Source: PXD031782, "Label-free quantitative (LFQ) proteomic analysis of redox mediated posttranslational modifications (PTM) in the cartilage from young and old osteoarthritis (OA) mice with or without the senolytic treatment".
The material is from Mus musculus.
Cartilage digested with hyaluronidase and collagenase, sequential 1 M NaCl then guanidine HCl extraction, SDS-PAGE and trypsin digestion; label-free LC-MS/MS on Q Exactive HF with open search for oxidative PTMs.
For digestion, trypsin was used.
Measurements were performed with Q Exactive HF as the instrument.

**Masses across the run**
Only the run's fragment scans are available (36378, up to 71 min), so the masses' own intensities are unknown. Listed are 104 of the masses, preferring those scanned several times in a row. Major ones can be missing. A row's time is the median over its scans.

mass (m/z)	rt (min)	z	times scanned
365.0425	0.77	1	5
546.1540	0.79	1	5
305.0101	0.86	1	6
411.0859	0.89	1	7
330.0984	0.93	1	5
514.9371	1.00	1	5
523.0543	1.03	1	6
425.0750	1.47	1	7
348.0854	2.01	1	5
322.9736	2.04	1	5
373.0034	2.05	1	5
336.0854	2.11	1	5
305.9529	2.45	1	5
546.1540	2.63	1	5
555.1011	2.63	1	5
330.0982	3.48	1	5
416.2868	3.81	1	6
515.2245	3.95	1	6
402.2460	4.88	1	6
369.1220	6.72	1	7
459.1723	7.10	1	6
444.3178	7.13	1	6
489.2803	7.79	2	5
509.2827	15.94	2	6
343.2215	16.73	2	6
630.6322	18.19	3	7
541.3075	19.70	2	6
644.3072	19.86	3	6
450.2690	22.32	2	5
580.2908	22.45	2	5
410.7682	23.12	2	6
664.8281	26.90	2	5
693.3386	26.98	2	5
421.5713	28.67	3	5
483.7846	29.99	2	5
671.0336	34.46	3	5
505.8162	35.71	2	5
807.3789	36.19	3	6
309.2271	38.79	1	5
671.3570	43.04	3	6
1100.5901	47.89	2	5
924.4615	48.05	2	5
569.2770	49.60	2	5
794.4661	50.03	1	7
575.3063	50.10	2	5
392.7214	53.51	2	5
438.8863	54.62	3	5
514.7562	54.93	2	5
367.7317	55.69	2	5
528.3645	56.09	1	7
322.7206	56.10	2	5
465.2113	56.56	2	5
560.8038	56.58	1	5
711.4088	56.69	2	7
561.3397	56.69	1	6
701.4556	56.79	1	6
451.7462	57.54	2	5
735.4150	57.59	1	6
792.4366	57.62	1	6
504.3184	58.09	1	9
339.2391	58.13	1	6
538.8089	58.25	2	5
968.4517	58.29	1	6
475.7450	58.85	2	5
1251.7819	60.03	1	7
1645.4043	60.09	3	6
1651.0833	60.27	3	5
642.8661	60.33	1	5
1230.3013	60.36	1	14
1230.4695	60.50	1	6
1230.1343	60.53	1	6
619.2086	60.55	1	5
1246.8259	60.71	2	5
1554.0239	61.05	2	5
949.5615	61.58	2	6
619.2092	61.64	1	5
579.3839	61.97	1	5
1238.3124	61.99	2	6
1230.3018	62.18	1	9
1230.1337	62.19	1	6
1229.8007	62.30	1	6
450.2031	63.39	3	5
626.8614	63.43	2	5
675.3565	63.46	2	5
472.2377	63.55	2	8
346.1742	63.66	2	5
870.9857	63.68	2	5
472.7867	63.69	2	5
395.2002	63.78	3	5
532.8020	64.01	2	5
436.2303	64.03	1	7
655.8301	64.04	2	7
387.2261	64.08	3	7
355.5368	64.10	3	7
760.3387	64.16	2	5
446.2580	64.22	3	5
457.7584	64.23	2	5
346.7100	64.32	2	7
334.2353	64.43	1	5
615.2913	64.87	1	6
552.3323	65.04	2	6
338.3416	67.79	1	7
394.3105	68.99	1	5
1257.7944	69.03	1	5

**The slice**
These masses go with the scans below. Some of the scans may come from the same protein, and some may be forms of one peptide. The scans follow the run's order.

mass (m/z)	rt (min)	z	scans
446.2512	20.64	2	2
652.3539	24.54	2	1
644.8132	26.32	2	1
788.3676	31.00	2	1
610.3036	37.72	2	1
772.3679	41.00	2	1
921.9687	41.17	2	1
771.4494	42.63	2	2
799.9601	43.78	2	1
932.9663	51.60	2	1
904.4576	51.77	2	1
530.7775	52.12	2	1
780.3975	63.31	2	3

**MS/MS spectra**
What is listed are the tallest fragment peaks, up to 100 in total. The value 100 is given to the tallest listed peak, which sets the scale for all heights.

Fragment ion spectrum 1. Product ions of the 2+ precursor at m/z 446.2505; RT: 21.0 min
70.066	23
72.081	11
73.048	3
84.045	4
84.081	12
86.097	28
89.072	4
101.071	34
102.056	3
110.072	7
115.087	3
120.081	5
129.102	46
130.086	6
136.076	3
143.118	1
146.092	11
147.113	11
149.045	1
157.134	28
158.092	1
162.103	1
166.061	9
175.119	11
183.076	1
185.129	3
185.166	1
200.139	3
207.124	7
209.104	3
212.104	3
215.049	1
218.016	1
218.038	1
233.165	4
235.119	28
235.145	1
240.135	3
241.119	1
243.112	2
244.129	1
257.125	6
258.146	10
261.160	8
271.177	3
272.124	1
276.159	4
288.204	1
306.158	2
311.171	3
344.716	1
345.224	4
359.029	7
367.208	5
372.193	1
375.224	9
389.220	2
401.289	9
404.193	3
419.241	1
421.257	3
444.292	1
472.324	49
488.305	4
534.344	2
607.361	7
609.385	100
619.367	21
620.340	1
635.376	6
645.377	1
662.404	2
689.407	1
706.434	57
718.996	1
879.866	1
Peptide call: [+57.0215]-AQFLVEK
Reliability: 65%
Other possibilities: none of these [35%]
Matched peaks: 72.081 [Imm-V]; 84.045 [Imm-E-H2O]; 84.081 [Imm-K-NH3]; 86.097 [Imm-L/I]; 101.071 [a1]; 102.056 [Imm-E]; 120.081 [Imm-F]; 129.102 [y1-H2O]; 130.086 [y1-NH3]; 147.113 [y1]; 257.125 [b2]; 258.146 [y2-H2O]; 276.159 [y2]; 375.224 [y3]; 389.220 [internal QFL]; 404.193 [b3]; 488.305 [y4]; 635.376 [y5]

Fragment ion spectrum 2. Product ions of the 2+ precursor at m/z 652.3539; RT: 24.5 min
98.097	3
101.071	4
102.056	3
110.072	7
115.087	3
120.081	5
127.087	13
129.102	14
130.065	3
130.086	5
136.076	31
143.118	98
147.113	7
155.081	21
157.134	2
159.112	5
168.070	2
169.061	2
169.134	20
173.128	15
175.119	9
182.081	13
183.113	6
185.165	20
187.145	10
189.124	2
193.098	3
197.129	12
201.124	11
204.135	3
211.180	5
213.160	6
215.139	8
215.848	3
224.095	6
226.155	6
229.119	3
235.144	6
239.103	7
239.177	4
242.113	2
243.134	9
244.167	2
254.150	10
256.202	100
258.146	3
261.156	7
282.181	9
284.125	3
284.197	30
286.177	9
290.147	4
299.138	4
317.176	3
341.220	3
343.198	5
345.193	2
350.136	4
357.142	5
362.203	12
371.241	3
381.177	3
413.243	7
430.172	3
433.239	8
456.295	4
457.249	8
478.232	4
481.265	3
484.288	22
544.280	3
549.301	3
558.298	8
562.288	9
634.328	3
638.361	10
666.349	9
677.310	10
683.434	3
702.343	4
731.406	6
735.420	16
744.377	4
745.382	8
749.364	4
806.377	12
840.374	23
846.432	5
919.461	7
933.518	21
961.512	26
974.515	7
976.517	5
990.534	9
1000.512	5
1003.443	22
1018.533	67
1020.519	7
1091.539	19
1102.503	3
Peptide call: VLDRPGPPEGPVA
Reliability: 99%
Matched peaks: 102.056 [Imm-E]; 185.165 [a2]; 189.124 [y2]; 213.160 [b2]; 254.150 [internal GPV]; 284.125 [internal PEG]; 286.177 [y3]; 343.198 [y4]; 381.177 [internal GPPE]; 456.295 [a4]; 478.232 [internal PGPPE]; 481.265 [b9²⁺]; 484.288 [b4]; 558.298 [b11²⁺]; 638.361 [b6]; 666.349 [y7]; 735.420 [b7]; 933.518 [a9]; 961.512 [b9]; 976.517 [y10]; 990.534 [a10]; 1000.512 [b10-H2O]; 1018.533 [b10]; 1091.539 [y11]

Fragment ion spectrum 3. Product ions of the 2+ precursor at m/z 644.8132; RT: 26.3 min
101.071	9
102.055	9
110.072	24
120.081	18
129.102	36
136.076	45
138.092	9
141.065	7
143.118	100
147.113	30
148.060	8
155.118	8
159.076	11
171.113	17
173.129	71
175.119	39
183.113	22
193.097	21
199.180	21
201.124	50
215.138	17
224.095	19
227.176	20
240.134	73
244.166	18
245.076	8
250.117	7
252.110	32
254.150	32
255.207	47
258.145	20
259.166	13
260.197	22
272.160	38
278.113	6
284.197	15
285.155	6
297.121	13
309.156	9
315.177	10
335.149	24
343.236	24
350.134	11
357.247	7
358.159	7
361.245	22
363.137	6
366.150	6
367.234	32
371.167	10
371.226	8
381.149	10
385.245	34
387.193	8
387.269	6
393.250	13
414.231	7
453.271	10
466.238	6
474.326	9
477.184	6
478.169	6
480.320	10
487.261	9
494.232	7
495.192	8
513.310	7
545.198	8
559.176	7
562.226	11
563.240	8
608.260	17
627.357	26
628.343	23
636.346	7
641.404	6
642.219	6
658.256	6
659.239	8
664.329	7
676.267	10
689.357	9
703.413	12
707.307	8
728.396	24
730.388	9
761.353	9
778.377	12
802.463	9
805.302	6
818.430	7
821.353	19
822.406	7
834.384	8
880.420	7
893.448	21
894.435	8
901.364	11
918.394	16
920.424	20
Peptide call: VTGLLENHNYE
Reliability: 99%
Matched peaks: 102.055 [Imm-E]; 110.072 [Imm-H]; 136.076 [Imm-Y]; 148.060 [y1]; 173.129 [a2]; 183.113 [b2-H2O]; 201.124 [b2]; 240.134 [b3-H2O]; 254.150 [internal TGL-H2O]; 258.145 [b3]; 272.160 [internal TGL]; 284.197 [internal GLL]; 343.236 [a4]; 366.150 [internal NHN]; 371.226 [b4]; 381.149 [internal ENH]; 385.245 [internal TGLL]; 494.232 [internal LENH]; 495.192 [internal ENHN]; 545.198 [y4-NH3]; 562.226 [y4]; 658.256 [y5-H2O]; 659.239 [y5-NH3]; 676.267 [y5]; 805.302 [y6]; 901.364 [y7-NH3]; 918.394 [y7]

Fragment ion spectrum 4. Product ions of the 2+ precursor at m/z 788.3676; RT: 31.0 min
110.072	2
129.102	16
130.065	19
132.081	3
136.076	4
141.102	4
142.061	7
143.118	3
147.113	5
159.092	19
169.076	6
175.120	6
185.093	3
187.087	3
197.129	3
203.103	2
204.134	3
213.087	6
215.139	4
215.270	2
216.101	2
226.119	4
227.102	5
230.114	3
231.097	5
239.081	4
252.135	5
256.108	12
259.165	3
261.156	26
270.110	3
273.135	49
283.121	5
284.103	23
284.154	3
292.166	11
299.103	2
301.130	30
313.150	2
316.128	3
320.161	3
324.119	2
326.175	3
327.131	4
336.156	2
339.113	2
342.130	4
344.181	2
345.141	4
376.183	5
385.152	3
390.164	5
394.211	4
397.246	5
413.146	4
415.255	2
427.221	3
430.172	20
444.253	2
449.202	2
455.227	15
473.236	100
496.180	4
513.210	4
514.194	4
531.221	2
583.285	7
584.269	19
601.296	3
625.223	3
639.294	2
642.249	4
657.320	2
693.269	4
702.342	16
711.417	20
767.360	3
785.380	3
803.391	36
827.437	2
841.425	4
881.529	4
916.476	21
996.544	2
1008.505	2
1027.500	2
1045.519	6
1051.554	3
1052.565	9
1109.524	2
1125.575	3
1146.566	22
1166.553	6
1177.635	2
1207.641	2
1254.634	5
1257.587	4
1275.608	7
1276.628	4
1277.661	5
Peptide call: NWETEITTQPDGGK
Reliability: 99%
Matched peaks: 129.102 [y1-H2O]; 147.113 [y1]; 159.092 [Imm-W]; 185.093 [internal PD-CO]; 197.129 [internal IT-H2O]; 203.103 [internal TT]; 204.134 [y2]; 213.087 [internal PD]; 215.139 [internal IT]; 226.119 [internal QP]; 230.114 [internal TQ]; 231.097 [internal ET]; 261.156 [y3]; 270.110 [internal PDG]; 273.135 [a2]; 283.121 [b2-H2O]; 284.103 [b2-NH3]; 301.130 [b2]; 316.128 [internal WE]; 327.131 [internal PDGG]; 344.181 [internal TEI]; 376.183 [y4]; 413.146 [b3-NH3]; 430.172 [b3]; 455.227 [y5-H2O]; 473.236 [y5]; 513.210 [b4-H2O]; 514.194 [b4-NH3]; 531.221 [b4]; 583.285 [y6-H2O]; 584.269 [y6-NH3]; 601.296 [y6]; 642.249 [b5-H2O]; 702.342 [y7]; 785.380 [y8-H2O]; 803.391 [y8]; 916.476 [y9]; 1027.500 [y10-H2O]; 1045.519 [y10]; 1146.566 [y11]; 1257.587 [y12-H2O]; 1275.608 [y12]

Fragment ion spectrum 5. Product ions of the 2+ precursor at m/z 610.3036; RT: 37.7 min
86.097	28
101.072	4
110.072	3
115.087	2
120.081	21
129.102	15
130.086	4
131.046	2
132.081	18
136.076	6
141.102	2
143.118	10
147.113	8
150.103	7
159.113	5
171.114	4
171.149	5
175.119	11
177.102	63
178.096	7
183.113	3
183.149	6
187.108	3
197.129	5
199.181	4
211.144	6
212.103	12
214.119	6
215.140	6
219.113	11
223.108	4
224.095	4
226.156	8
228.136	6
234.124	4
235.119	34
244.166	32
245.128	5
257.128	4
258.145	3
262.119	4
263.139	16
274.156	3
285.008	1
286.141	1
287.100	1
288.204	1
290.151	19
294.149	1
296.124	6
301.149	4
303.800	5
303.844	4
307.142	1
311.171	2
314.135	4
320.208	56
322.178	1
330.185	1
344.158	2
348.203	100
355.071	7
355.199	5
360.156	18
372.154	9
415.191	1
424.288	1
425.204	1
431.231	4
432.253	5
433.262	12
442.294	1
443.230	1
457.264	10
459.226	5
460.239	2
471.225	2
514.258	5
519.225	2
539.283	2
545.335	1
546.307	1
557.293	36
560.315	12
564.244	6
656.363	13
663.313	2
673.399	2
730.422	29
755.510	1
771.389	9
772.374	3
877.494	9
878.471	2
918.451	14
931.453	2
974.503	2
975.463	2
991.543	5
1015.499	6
Peptide call: unassigned

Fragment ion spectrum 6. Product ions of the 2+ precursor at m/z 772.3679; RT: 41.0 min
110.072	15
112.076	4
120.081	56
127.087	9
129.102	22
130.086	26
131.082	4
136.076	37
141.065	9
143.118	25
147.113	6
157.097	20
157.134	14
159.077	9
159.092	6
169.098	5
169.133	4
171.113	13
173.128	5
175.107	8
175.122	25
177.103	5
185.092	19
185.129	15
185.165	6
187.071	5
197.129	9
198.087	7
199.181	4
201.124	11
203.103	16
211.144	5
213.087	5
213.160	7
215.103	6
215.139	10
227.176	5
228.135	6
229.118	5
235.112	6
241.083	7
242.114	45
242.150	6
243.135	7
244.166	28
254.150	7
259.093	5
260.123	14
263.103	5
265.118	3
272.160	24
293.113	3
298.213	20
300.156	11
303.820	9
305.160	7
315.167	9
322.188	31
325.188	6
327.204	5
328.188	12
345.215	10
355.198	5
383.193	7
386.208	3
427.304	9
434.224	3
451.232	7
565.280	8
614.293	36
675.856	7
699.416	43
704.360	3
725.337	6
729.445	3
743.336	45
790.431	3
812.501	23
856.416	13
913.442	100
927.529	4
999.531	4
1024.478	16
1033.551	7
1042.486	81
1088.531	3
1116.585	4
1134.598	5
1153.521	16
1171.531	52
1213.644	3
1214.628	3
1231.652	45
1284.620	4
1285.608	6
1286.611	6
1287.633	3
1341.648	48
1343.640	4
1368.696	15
Peptide call: TTGLEEGIEYEFR
Reliability: 99%
Matched peaks: 120.081 [Imm-F]; 131.082 [internal TG-CO]; 136.076 [Imm-Y]; 141.065 [internal TG-H2O]; 143.118 [internal GL-CO]; 159.077 [internal TG]; 171.113 [internal GL]; 175.107 [a2]; 175.122 [y1]; 185.092 [b2-H2O]; 187.071 [internal EG]; 203.103 [b2]; 215.139 [internal LE-CO]; 241.083 [internal EE-H2O]; 242.114 [b3-H2O]; 243.135 [internal LE]; 254.150 [internal TGL-H2O]; 259.093 [internal EE]; 260.123 [b3]; 265.118 [internal EY-CO]; 272.160 [internal TGL]; 293.113 [internal EY]; 300.156 [internal GLE]; 305.160 [y2-NH3]; 322.188 [y2]; 355.198 [b4-H2O]; 451.232 [y3]; 614.293 [y4]; 725.337 [y5-H2O]; 743.336 [y5]; 856.416 [y6]; 913.442 [y7]; 1024.478 [y8-H2O]; 1042.486 [y8]; 1153.521 [y9-H2O]; 1171.531 [y9]; 1284.620 [y10]; 1341.648 [y11]

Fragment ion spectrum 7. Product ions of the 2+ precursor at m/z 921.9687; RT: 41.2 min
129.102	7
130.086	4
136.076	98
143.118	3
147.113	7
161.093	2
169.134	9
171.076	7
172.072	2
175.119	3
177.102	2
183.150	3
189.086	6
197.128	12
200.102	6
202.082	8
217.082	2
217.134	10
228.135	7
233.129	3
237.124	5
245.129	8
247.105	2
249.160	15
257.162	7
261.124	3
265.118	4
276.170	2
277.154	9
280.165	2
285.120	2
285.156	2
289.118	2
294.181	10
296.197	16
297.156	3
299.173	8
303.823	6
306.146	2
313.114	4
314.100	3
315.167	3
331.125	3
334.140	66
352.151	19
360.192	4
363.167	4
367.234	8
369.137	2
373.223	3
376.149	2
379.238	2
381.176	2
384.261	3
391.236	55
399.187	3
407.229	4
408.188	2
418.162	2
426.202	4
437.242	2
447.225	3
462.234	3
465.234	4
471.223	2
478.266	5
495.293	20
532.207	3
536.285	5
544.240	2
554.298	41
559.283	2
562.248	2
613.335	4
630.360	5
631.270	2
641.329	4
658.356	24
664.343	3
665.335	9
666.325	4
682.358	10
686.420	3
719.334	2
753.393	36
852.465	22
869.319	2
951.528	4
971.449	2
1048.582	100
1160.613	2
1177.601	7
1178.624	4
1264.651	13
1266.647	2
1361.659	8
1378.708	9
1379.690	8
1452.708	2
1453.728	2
Peptide call: STYLNSEPVVAQYPFK
Reliability: 99%
Matched peaks: 129.102 [y1-H2O]; 130.086 [y1-NH3]; 136.076 [Imm-Y]; 147.113 [y1]; 161.093 [a2]; 169.134 [internal PV-CO]; 171.076 [b2-H2O]; 189.086 [b2]; 197.128 [internal PV]; 200.102 [internal AQ]; 202.082 [internal NS]; 217.082 [internal SE]; 217.134 [internal PF-CO]; 228.135 [internal LN]; 233.129 [internal YP-CO]; 237.124 [internal TY-CO]; 245.129 [internal PF]; 261.124 [internal YP]; 265.118 [internal TY]; 276.170 [y2-H2O]; 277.154 [y2-NH3]; 294.181 [y2]; 296.197 [internal PVV]; 297.156 [internal LNS-H2O]; 299.173 [internal VAQ]; 313.114 [internal NSE-H2O]; 315.167 [internal LNS]; 331.125 [internal NSE]; 334.140 [b3-H2O]; 352.151 [b3]; 363.167 [internal AQY]; 367.234 [internal PVVA]; 373.223 [y3-H2O]; 391.236 [y3]; 437.242 [a4]; 447.225 [b4-H2O]; 462.234 [internal VAQY]; 465.234 [b4]; 495.293 [internal PVVAQ]; 536.285 [y4-H2O]; 554.298 [y4]; 562.248 [b5-NH3]; 658.356 [internal PVVAQY]; 665.335 [y5-NH3]; 682.358 [y5]; 753.393 [y6]; 852.465 [y7]; 951.528 [y8]; 1048.582 [y9]; 1160.613 [y10-NH3]; 1264.651 [y11]; 1361.659 [y12-NH3]; 1378.708 [y12]; 1452.708 [b13]

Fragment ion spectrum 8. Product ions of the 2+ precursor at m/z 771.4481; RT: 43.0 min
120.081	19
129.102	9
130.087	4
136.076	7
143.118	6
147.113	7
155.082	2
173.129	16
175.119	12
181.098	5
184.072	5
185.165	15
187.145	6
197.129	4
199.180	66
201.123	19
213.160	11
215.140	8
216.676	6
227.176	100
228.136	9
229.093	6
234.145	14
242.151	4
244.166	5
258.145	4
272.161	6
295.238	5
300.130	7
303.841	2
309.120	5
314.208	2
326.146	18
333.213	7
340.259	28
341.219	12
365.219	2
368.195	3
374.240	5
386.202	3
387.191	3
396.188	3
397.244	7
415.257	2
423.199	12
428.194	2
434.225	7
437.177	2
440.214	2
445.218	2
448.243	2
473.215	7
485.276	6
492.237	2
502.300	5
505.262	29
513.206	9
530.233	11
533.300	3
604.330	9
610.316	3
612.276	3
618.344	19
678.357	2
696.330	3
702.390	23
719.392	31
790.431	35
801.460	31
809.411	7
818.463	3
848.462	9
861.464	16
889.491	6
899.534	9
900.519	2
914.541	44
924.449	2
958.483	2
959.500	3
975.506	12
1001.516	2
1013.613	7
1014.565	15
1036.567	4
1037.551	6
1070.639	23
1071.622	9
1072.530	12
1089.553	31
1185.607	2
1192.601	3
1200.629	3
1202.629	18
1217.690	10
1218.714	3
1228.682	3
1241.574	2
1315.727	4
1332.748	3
Peptide call: LLLINNAATLGDVSK
Reliability: 99%
Matched peaks: 129.102 [y1-H2O]; 130.087 [y1-NH3]; 147.113 [y1]; 187.145 [internal TL-CO]; 197.129 [internal TL-H2O]; 199.180 [a2]; 215.140 [internal TL]; 227.176 [b2]; 228.136 [internal IN]; 229.093 [internal NN]; 234.145 [y2]; 272.161 [internal TLG]; 300.130 [internal NNA]; 333.213 [y3]; 340.259 [b3]; 341.219 [internal LIN]; 448.243 [y4]; 505.262 [y5]; 618.344 [y6]; 719.392 [y7]; 790.431 [y8]; 861.464 [y9]; 958.483 [y10-NH3]; 975.506 [y10]; 1072.530 [y11-NH3]; 1089.553 [y11]; 1185.607 [y12-NH3]; 1202.629 [y12]; 1315.727 [y13]

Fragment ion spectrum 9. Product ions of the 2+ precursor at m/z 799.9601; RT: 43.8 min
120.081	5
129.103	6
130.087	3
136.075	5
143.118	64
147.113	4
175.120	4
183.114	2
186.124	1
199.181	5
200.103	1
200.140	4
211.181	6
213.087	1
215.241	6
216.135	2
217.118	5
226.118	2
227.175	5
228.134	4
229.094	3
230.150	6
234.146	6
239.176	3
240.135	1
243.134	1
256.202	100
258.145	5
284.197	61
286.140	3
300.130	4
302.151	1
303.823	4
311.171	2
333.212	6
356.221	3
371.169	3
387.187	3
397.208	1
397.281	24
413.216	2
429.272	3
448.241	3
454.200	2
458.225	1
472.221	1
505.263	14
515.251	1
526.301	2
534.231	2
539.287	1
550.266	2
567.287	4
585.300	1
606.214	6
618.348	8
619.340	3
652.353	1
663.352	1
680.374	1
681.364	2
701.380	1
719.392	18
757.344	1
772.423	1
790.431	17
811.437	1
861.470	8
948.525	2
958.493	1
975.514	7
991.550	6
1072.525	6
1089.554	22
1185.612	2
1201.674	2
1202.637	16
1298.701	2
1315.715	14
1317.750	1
Against scan 8, this peptide measures about 57.02 Da heavier. Shared peaks include scan 8's y6, y7, y8, y9, y10, y11, y12 and y13. Shifted by that mass: scan 8's b2 to 284.197, b3 to 397.281.
Peptide call: [+57.0215]-LLLINNAATLGDVSK
Reliability: 70%
Other possibilities: none of these [30%]
Matched peaks: 129.103 [y1-H2O]; 130.087 [y1-NH3]; 143.118 [a1]; 147.113 [y1]; 199.181 [internal LL-CO]; 200.140 [internal IN-CO]; 216.135 [y2-H2O]; 217.118 [y2-NH3]; 227.175 [internal LL]; 228.134 [internal IN]; 229.094 [internal NN]; 234.146 [y2]; 256.202 [a2]; 284.197 [b2]; 286.140 [internal LGD]; 300.130 [internal NNA]; 333.212 [y3]; 371.169 [internal NNAA]; 387.187 [internal TLGD]; 397.281 [b3]; 413.216 [internal INNA]; 448.241 [y4]; 505.263 [y5]; 618.348 [y6]; 701.380 [y7-H2O]; 719.392 [y7]; 772.423 [y8-H2O]; 790.431 [y8]; 861.470 [y9]; 958.493 [y10-NH3]; 975.514 [y10]; 1072.525 [y11-NH3]; 1089.554 [y11]; 1185.612 [y12-NH3]; 1202.637 [y12]; 1298.701 [y13-NH3]; 1315.715 [y13]

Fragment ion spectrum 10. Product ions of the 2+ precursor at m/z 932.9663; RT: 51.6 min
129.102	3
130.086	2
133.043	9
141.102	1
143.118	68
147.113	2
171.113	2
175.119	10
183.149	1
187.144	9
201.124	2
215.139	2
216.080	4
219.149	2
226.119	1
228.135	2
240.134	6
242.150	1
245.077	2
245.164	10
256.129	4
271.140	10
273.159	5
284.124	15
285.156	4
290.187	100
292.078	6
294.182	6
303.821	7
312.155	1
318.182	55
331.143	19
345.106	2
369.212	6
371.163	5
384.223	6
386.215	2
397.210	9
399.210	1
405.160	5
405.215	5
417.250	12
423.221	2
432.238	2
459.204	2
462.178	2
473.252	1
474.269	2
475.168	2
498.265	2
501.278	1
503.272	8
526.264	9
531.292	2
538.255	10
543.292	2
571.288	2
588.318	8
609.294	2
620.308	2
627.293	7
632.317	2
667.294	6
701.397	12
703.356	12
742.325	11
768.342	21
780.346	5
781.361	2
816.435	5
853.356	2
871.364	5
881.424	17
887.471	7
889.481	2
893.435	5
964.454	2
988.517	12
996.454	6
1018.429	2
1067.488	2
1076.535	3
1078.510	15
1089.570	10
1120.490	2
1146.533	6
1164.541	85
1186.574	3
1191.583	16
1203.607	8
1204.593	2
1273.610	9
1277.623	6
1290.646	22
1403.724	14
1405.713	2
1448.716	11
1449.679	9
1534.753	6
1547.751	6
Peptide call: [+57.0215]-LFVGNLPADITEDEFK
Reliability: 90%
Matched peaks: 129.102 [y1-H2O]; 130.086 [y1-NH3]; 143.118 [a1]; 147.113 [y1]; 171.113 [b1]; 187.144 [internal IT-CO]; 215.139 [internal IT]; 228.135 [internal NL]; 245.077 [internal ED]; 271.140 [internal VGN]; 284.124 [internal PAD]; 285.156 [internal GNL]; 290.187 [a2]; 294.182 [y2]; 318.182 [b2]; 384.223 [internal VGNL]; 397.210 [internal LPAD]; 405.215 [y3-H2O]; 417.250 [b3]; 423.221 [y3]; 474.269 [b4]; 475.168 [internal TEDE]; 538.255 [y4]; 571.288 [b5-NH3]; 588.318 [b5]; 667.294 [y5]; 701.397 [b6]; 768.342 [y6]; 881.424 [y7]; 996.454 [y8]; 1067.488 [y9]; 1146.533 [y10-H2O]; 1164.541 [y10]; 1277.623 [y11]; 1547.751 [y14]

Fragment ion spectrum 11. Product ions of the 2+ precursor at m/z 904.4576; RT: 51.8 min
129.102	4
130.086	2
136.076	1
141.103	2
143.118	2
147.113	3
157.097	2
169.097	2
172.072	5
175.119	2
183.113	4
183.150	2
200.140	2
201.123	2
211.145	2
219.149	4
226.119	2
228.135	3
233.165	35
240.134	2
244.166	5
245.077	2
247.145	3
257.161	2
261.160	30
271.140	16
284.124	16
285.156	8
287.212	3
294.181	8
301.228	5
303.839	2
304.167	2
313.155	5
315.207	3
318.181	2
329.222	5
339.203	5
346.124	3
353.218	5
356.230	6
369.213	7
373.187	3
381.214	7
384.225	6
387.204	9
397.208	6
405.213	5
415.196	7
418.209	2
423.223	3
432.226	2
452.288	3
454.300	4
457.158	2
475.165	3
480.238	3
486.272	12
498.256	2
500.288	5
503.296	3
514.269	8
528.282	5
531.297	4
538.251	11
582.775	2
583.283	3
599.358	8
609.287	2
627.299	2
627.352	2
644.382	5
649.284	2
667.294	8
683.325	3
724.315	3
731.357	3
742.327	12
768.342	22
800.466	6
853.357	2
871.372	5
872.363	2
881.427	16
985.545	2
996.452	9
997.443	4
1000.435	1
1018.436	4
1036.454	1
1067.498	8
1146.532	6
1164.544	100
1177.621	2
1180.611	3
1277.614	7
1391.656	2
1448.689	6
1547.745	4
Relative to scan 10, the neutral mass is about 57.02 Da lighter. Shared peaks include that scan's y3, y4, y5, y6, y7, y8, y9 and y10. Shifted by that mass: that scan's b2 to 261.160, b5 to 531.297, b6 to 644.382.
Peptide call: LFVGNLPADITEDEFK
Reliability: 99%
Matched peaks: 129.102 [y1-H2O]; 130.086 [y1-NH3]; 141.103 [internal PA-CO]; 147.113 [y1]; 157.097 [internal VG]; 169.097 [internal PA]; 172.072 [internal GN]; 183.150 [internal LP-CO]; 200.140 [internal NL-CO]; 211.145 [internal LP]; 219.149 [internal FV-CO]; 228.135 [internal NL]; 233.165 [a2]; 245.077 [internal ED]; 247.145 [internal FV]; 261.160 [b2]; 271.140 [internal VGN]; 284.124 [internal PAD]; 285.156 [internal GNL]; 294.181 [y2]; 304.167 [internal FVG]; 346.124 [internal TED]; 384.225 [internal VGNL]; 397.208 [internal LPAD]; 405.213 [y3-H2O]; 418.209 [internal FVGN]; 423.223 [y3]; 475.165 [internal TEDE]; 498.256 [internal PADIT]; 503.296 [a5]; 514.269 [b5-NH3]; 531.297 [b5]; 538.251 [y4]; 582.775 [y10²⁺]; 627.299 [internal PADITE]; 627.352 [b6-NH3]; 644.382 [b6]; 649.284 [y5-H2O]; 667.294 [y5]; 768.342 [y6]; 881.427 [y7]; 996.452 [y8]; 1067.498 [y9]; 1146.532 [y10-H2O]; 1164.544 [y10]; 1448.689 [y13]

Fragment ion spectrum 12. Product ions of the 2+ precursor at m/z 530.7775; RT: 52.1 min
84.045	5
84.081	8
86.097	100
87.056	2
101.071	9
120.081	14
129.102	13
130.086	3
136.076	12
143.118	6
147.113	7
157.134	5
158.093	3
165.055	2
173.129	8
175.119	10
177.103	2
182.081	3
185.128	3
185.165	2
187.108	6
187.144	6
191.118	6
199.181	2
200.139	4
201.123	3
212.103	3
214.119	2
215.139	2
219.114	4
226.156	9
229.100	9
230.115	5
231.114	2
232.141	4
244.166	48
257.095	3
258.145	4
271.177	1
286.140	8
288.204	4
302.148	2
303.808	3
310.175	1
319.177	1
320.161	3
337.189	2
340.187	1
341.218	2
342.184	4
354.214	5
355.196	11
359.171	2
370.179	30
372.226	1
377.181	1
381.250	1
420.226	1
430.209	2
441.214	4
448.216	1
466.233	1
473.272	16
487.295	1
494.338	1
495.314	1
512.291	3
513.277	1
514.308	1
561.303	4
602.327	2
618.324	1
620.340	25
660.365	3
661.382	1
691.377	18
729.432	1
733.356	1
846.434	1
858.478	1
Peptide call: C[+39.9949]LLAFTQPK
Reliability: 75%
Other possibilities: none of these [25%]
Matched peaks: 84.045 [Imm-Q-NH3]; 84.081 [Imm-K-NH3]; 86.097 [Imm-L/I]; 101.071 [Imm-Q]; 120.081 [Imm-F]; 129.102 [y1-H2O]; 130.086 [y1-NH3]; 147.113 [y1]; 157.134 [internal LA-CO]; 185.128 [internal LA]; 191.118 [internal AF-CO]; 212.103 [internal TQ-H2O]; 219.114 [internal AF]; 226.156 [y2-H2O]; 229.100 [a2]; 230.115 [internal TQ]; 244.166 [y2]; 257.095 [b2]; 302.148 [internal AFT-H2O]; 320.161 [internal AFT]; 337.189 [y6-H2O²⁺]; 342.184 [a3]; 354.214 [y3-H2O]; 355.196 [y3-NH3]; 359.171 [internal FTQ-H2O]; 370.179 [b3]; 372.226 [y3]; 377.181 [internal FTQ]; 441.214 [b4]; 448.216 [internal AFTQ]; 473.272 [y4]; 602.327 [y5-H2O]; 620.340 [y5]; 691.377 [y6]

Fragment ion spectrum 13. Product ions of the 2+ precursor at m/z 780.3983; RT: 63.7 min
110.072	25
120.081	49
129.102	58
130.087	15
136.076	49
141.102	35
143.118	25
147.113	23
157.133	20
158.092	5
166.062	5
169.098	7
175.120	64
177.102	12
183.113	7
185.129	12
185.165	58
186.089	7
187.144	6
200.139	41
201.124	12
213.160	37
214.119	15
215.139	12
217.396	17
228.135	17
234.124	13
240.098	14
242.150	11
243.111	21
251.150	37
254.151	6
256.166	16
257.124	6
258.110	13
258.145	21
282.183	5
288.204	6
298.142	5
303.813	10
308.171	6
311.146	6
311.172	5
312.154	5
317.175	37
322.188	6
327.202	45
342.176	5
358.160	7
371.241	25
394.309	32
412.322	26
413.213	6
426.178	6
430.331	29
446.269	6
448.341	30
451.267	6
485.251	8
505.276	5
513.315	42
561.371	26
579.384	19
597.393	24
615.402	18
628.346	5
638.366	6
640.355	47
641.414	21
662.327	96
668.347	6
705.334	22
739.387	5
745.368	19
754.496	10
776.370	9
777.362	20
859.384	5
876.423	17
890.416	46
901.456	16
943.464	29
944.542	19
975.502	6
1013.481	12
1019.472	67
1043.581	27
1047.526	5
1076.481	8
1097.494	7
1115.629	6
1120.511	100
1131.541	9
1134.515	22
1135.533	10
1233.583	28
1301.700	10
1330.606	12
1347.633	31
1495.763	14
Peptide call: IVNLTENAGYYFR
Reliability: 99%
Matched peaks: 120.081 [Imm-F]; 136.076 [Imm-Y]; 158.092 [y1-NH3]; 175.120 [y1]; 185.165 [a2]; 213.160 [b2]; 243.111 [internal NAG]; 322.188 [y2]; 327.202 [b3]; 485.251 [y3]; 705.334 [y5]; 776.370 [y6]; 890.416 [y7]; 1019.472 [y8]; 1120.511 [y9]; 1233.583 [y10]; 1330.606 [y11-NH3]; 1347.633 [y11]

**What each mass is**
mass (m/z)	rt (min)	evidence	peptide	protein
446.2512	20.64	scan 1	[+57.0215]-AQFLVEK (uncertain)	Phb2, if the peptide is right
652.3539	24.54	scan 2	VLDRPGPPEGPVA	Ttn
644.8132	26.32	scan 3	VTGLLENHNYE	Ttn
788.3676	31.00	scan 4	NWETEITTQPDGGK	Clec3b
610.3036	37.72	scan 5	unassigned	-
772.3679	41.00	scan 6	TTGLEEGIEYEFR	Ttn
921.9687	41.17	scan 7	STYLNSEPVVAQYPFK	Ttn
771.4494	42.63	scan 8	LLLINNAATLGDVSK	Spr
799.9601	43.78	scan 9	[+57.0215]-LLLINNAATLGDVSK (uncertain)	Spr, if the peptide is right
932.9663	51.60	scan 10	[+57.0215]-LFVGNLPADITEDEFK	Sfpq
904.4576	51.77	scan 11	LFVGNLPADITEDEFK	Sfpq
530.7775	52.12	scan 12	C[+39.9949]LLAFTQPK (uncertain)	Clec3b, if the peptide is right
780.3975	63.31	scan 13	IVNLTENAGYYFR	Ttn

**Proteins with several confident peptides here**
- Scans 2, 3, 6, 7 and 13: 5 peptides of Titin (Ttn, A2ASS6). These scans cover residues 24113-24128, 24191-24203, 24422-24434, 24587-24597 and 32574-32586 of its 35213 residues.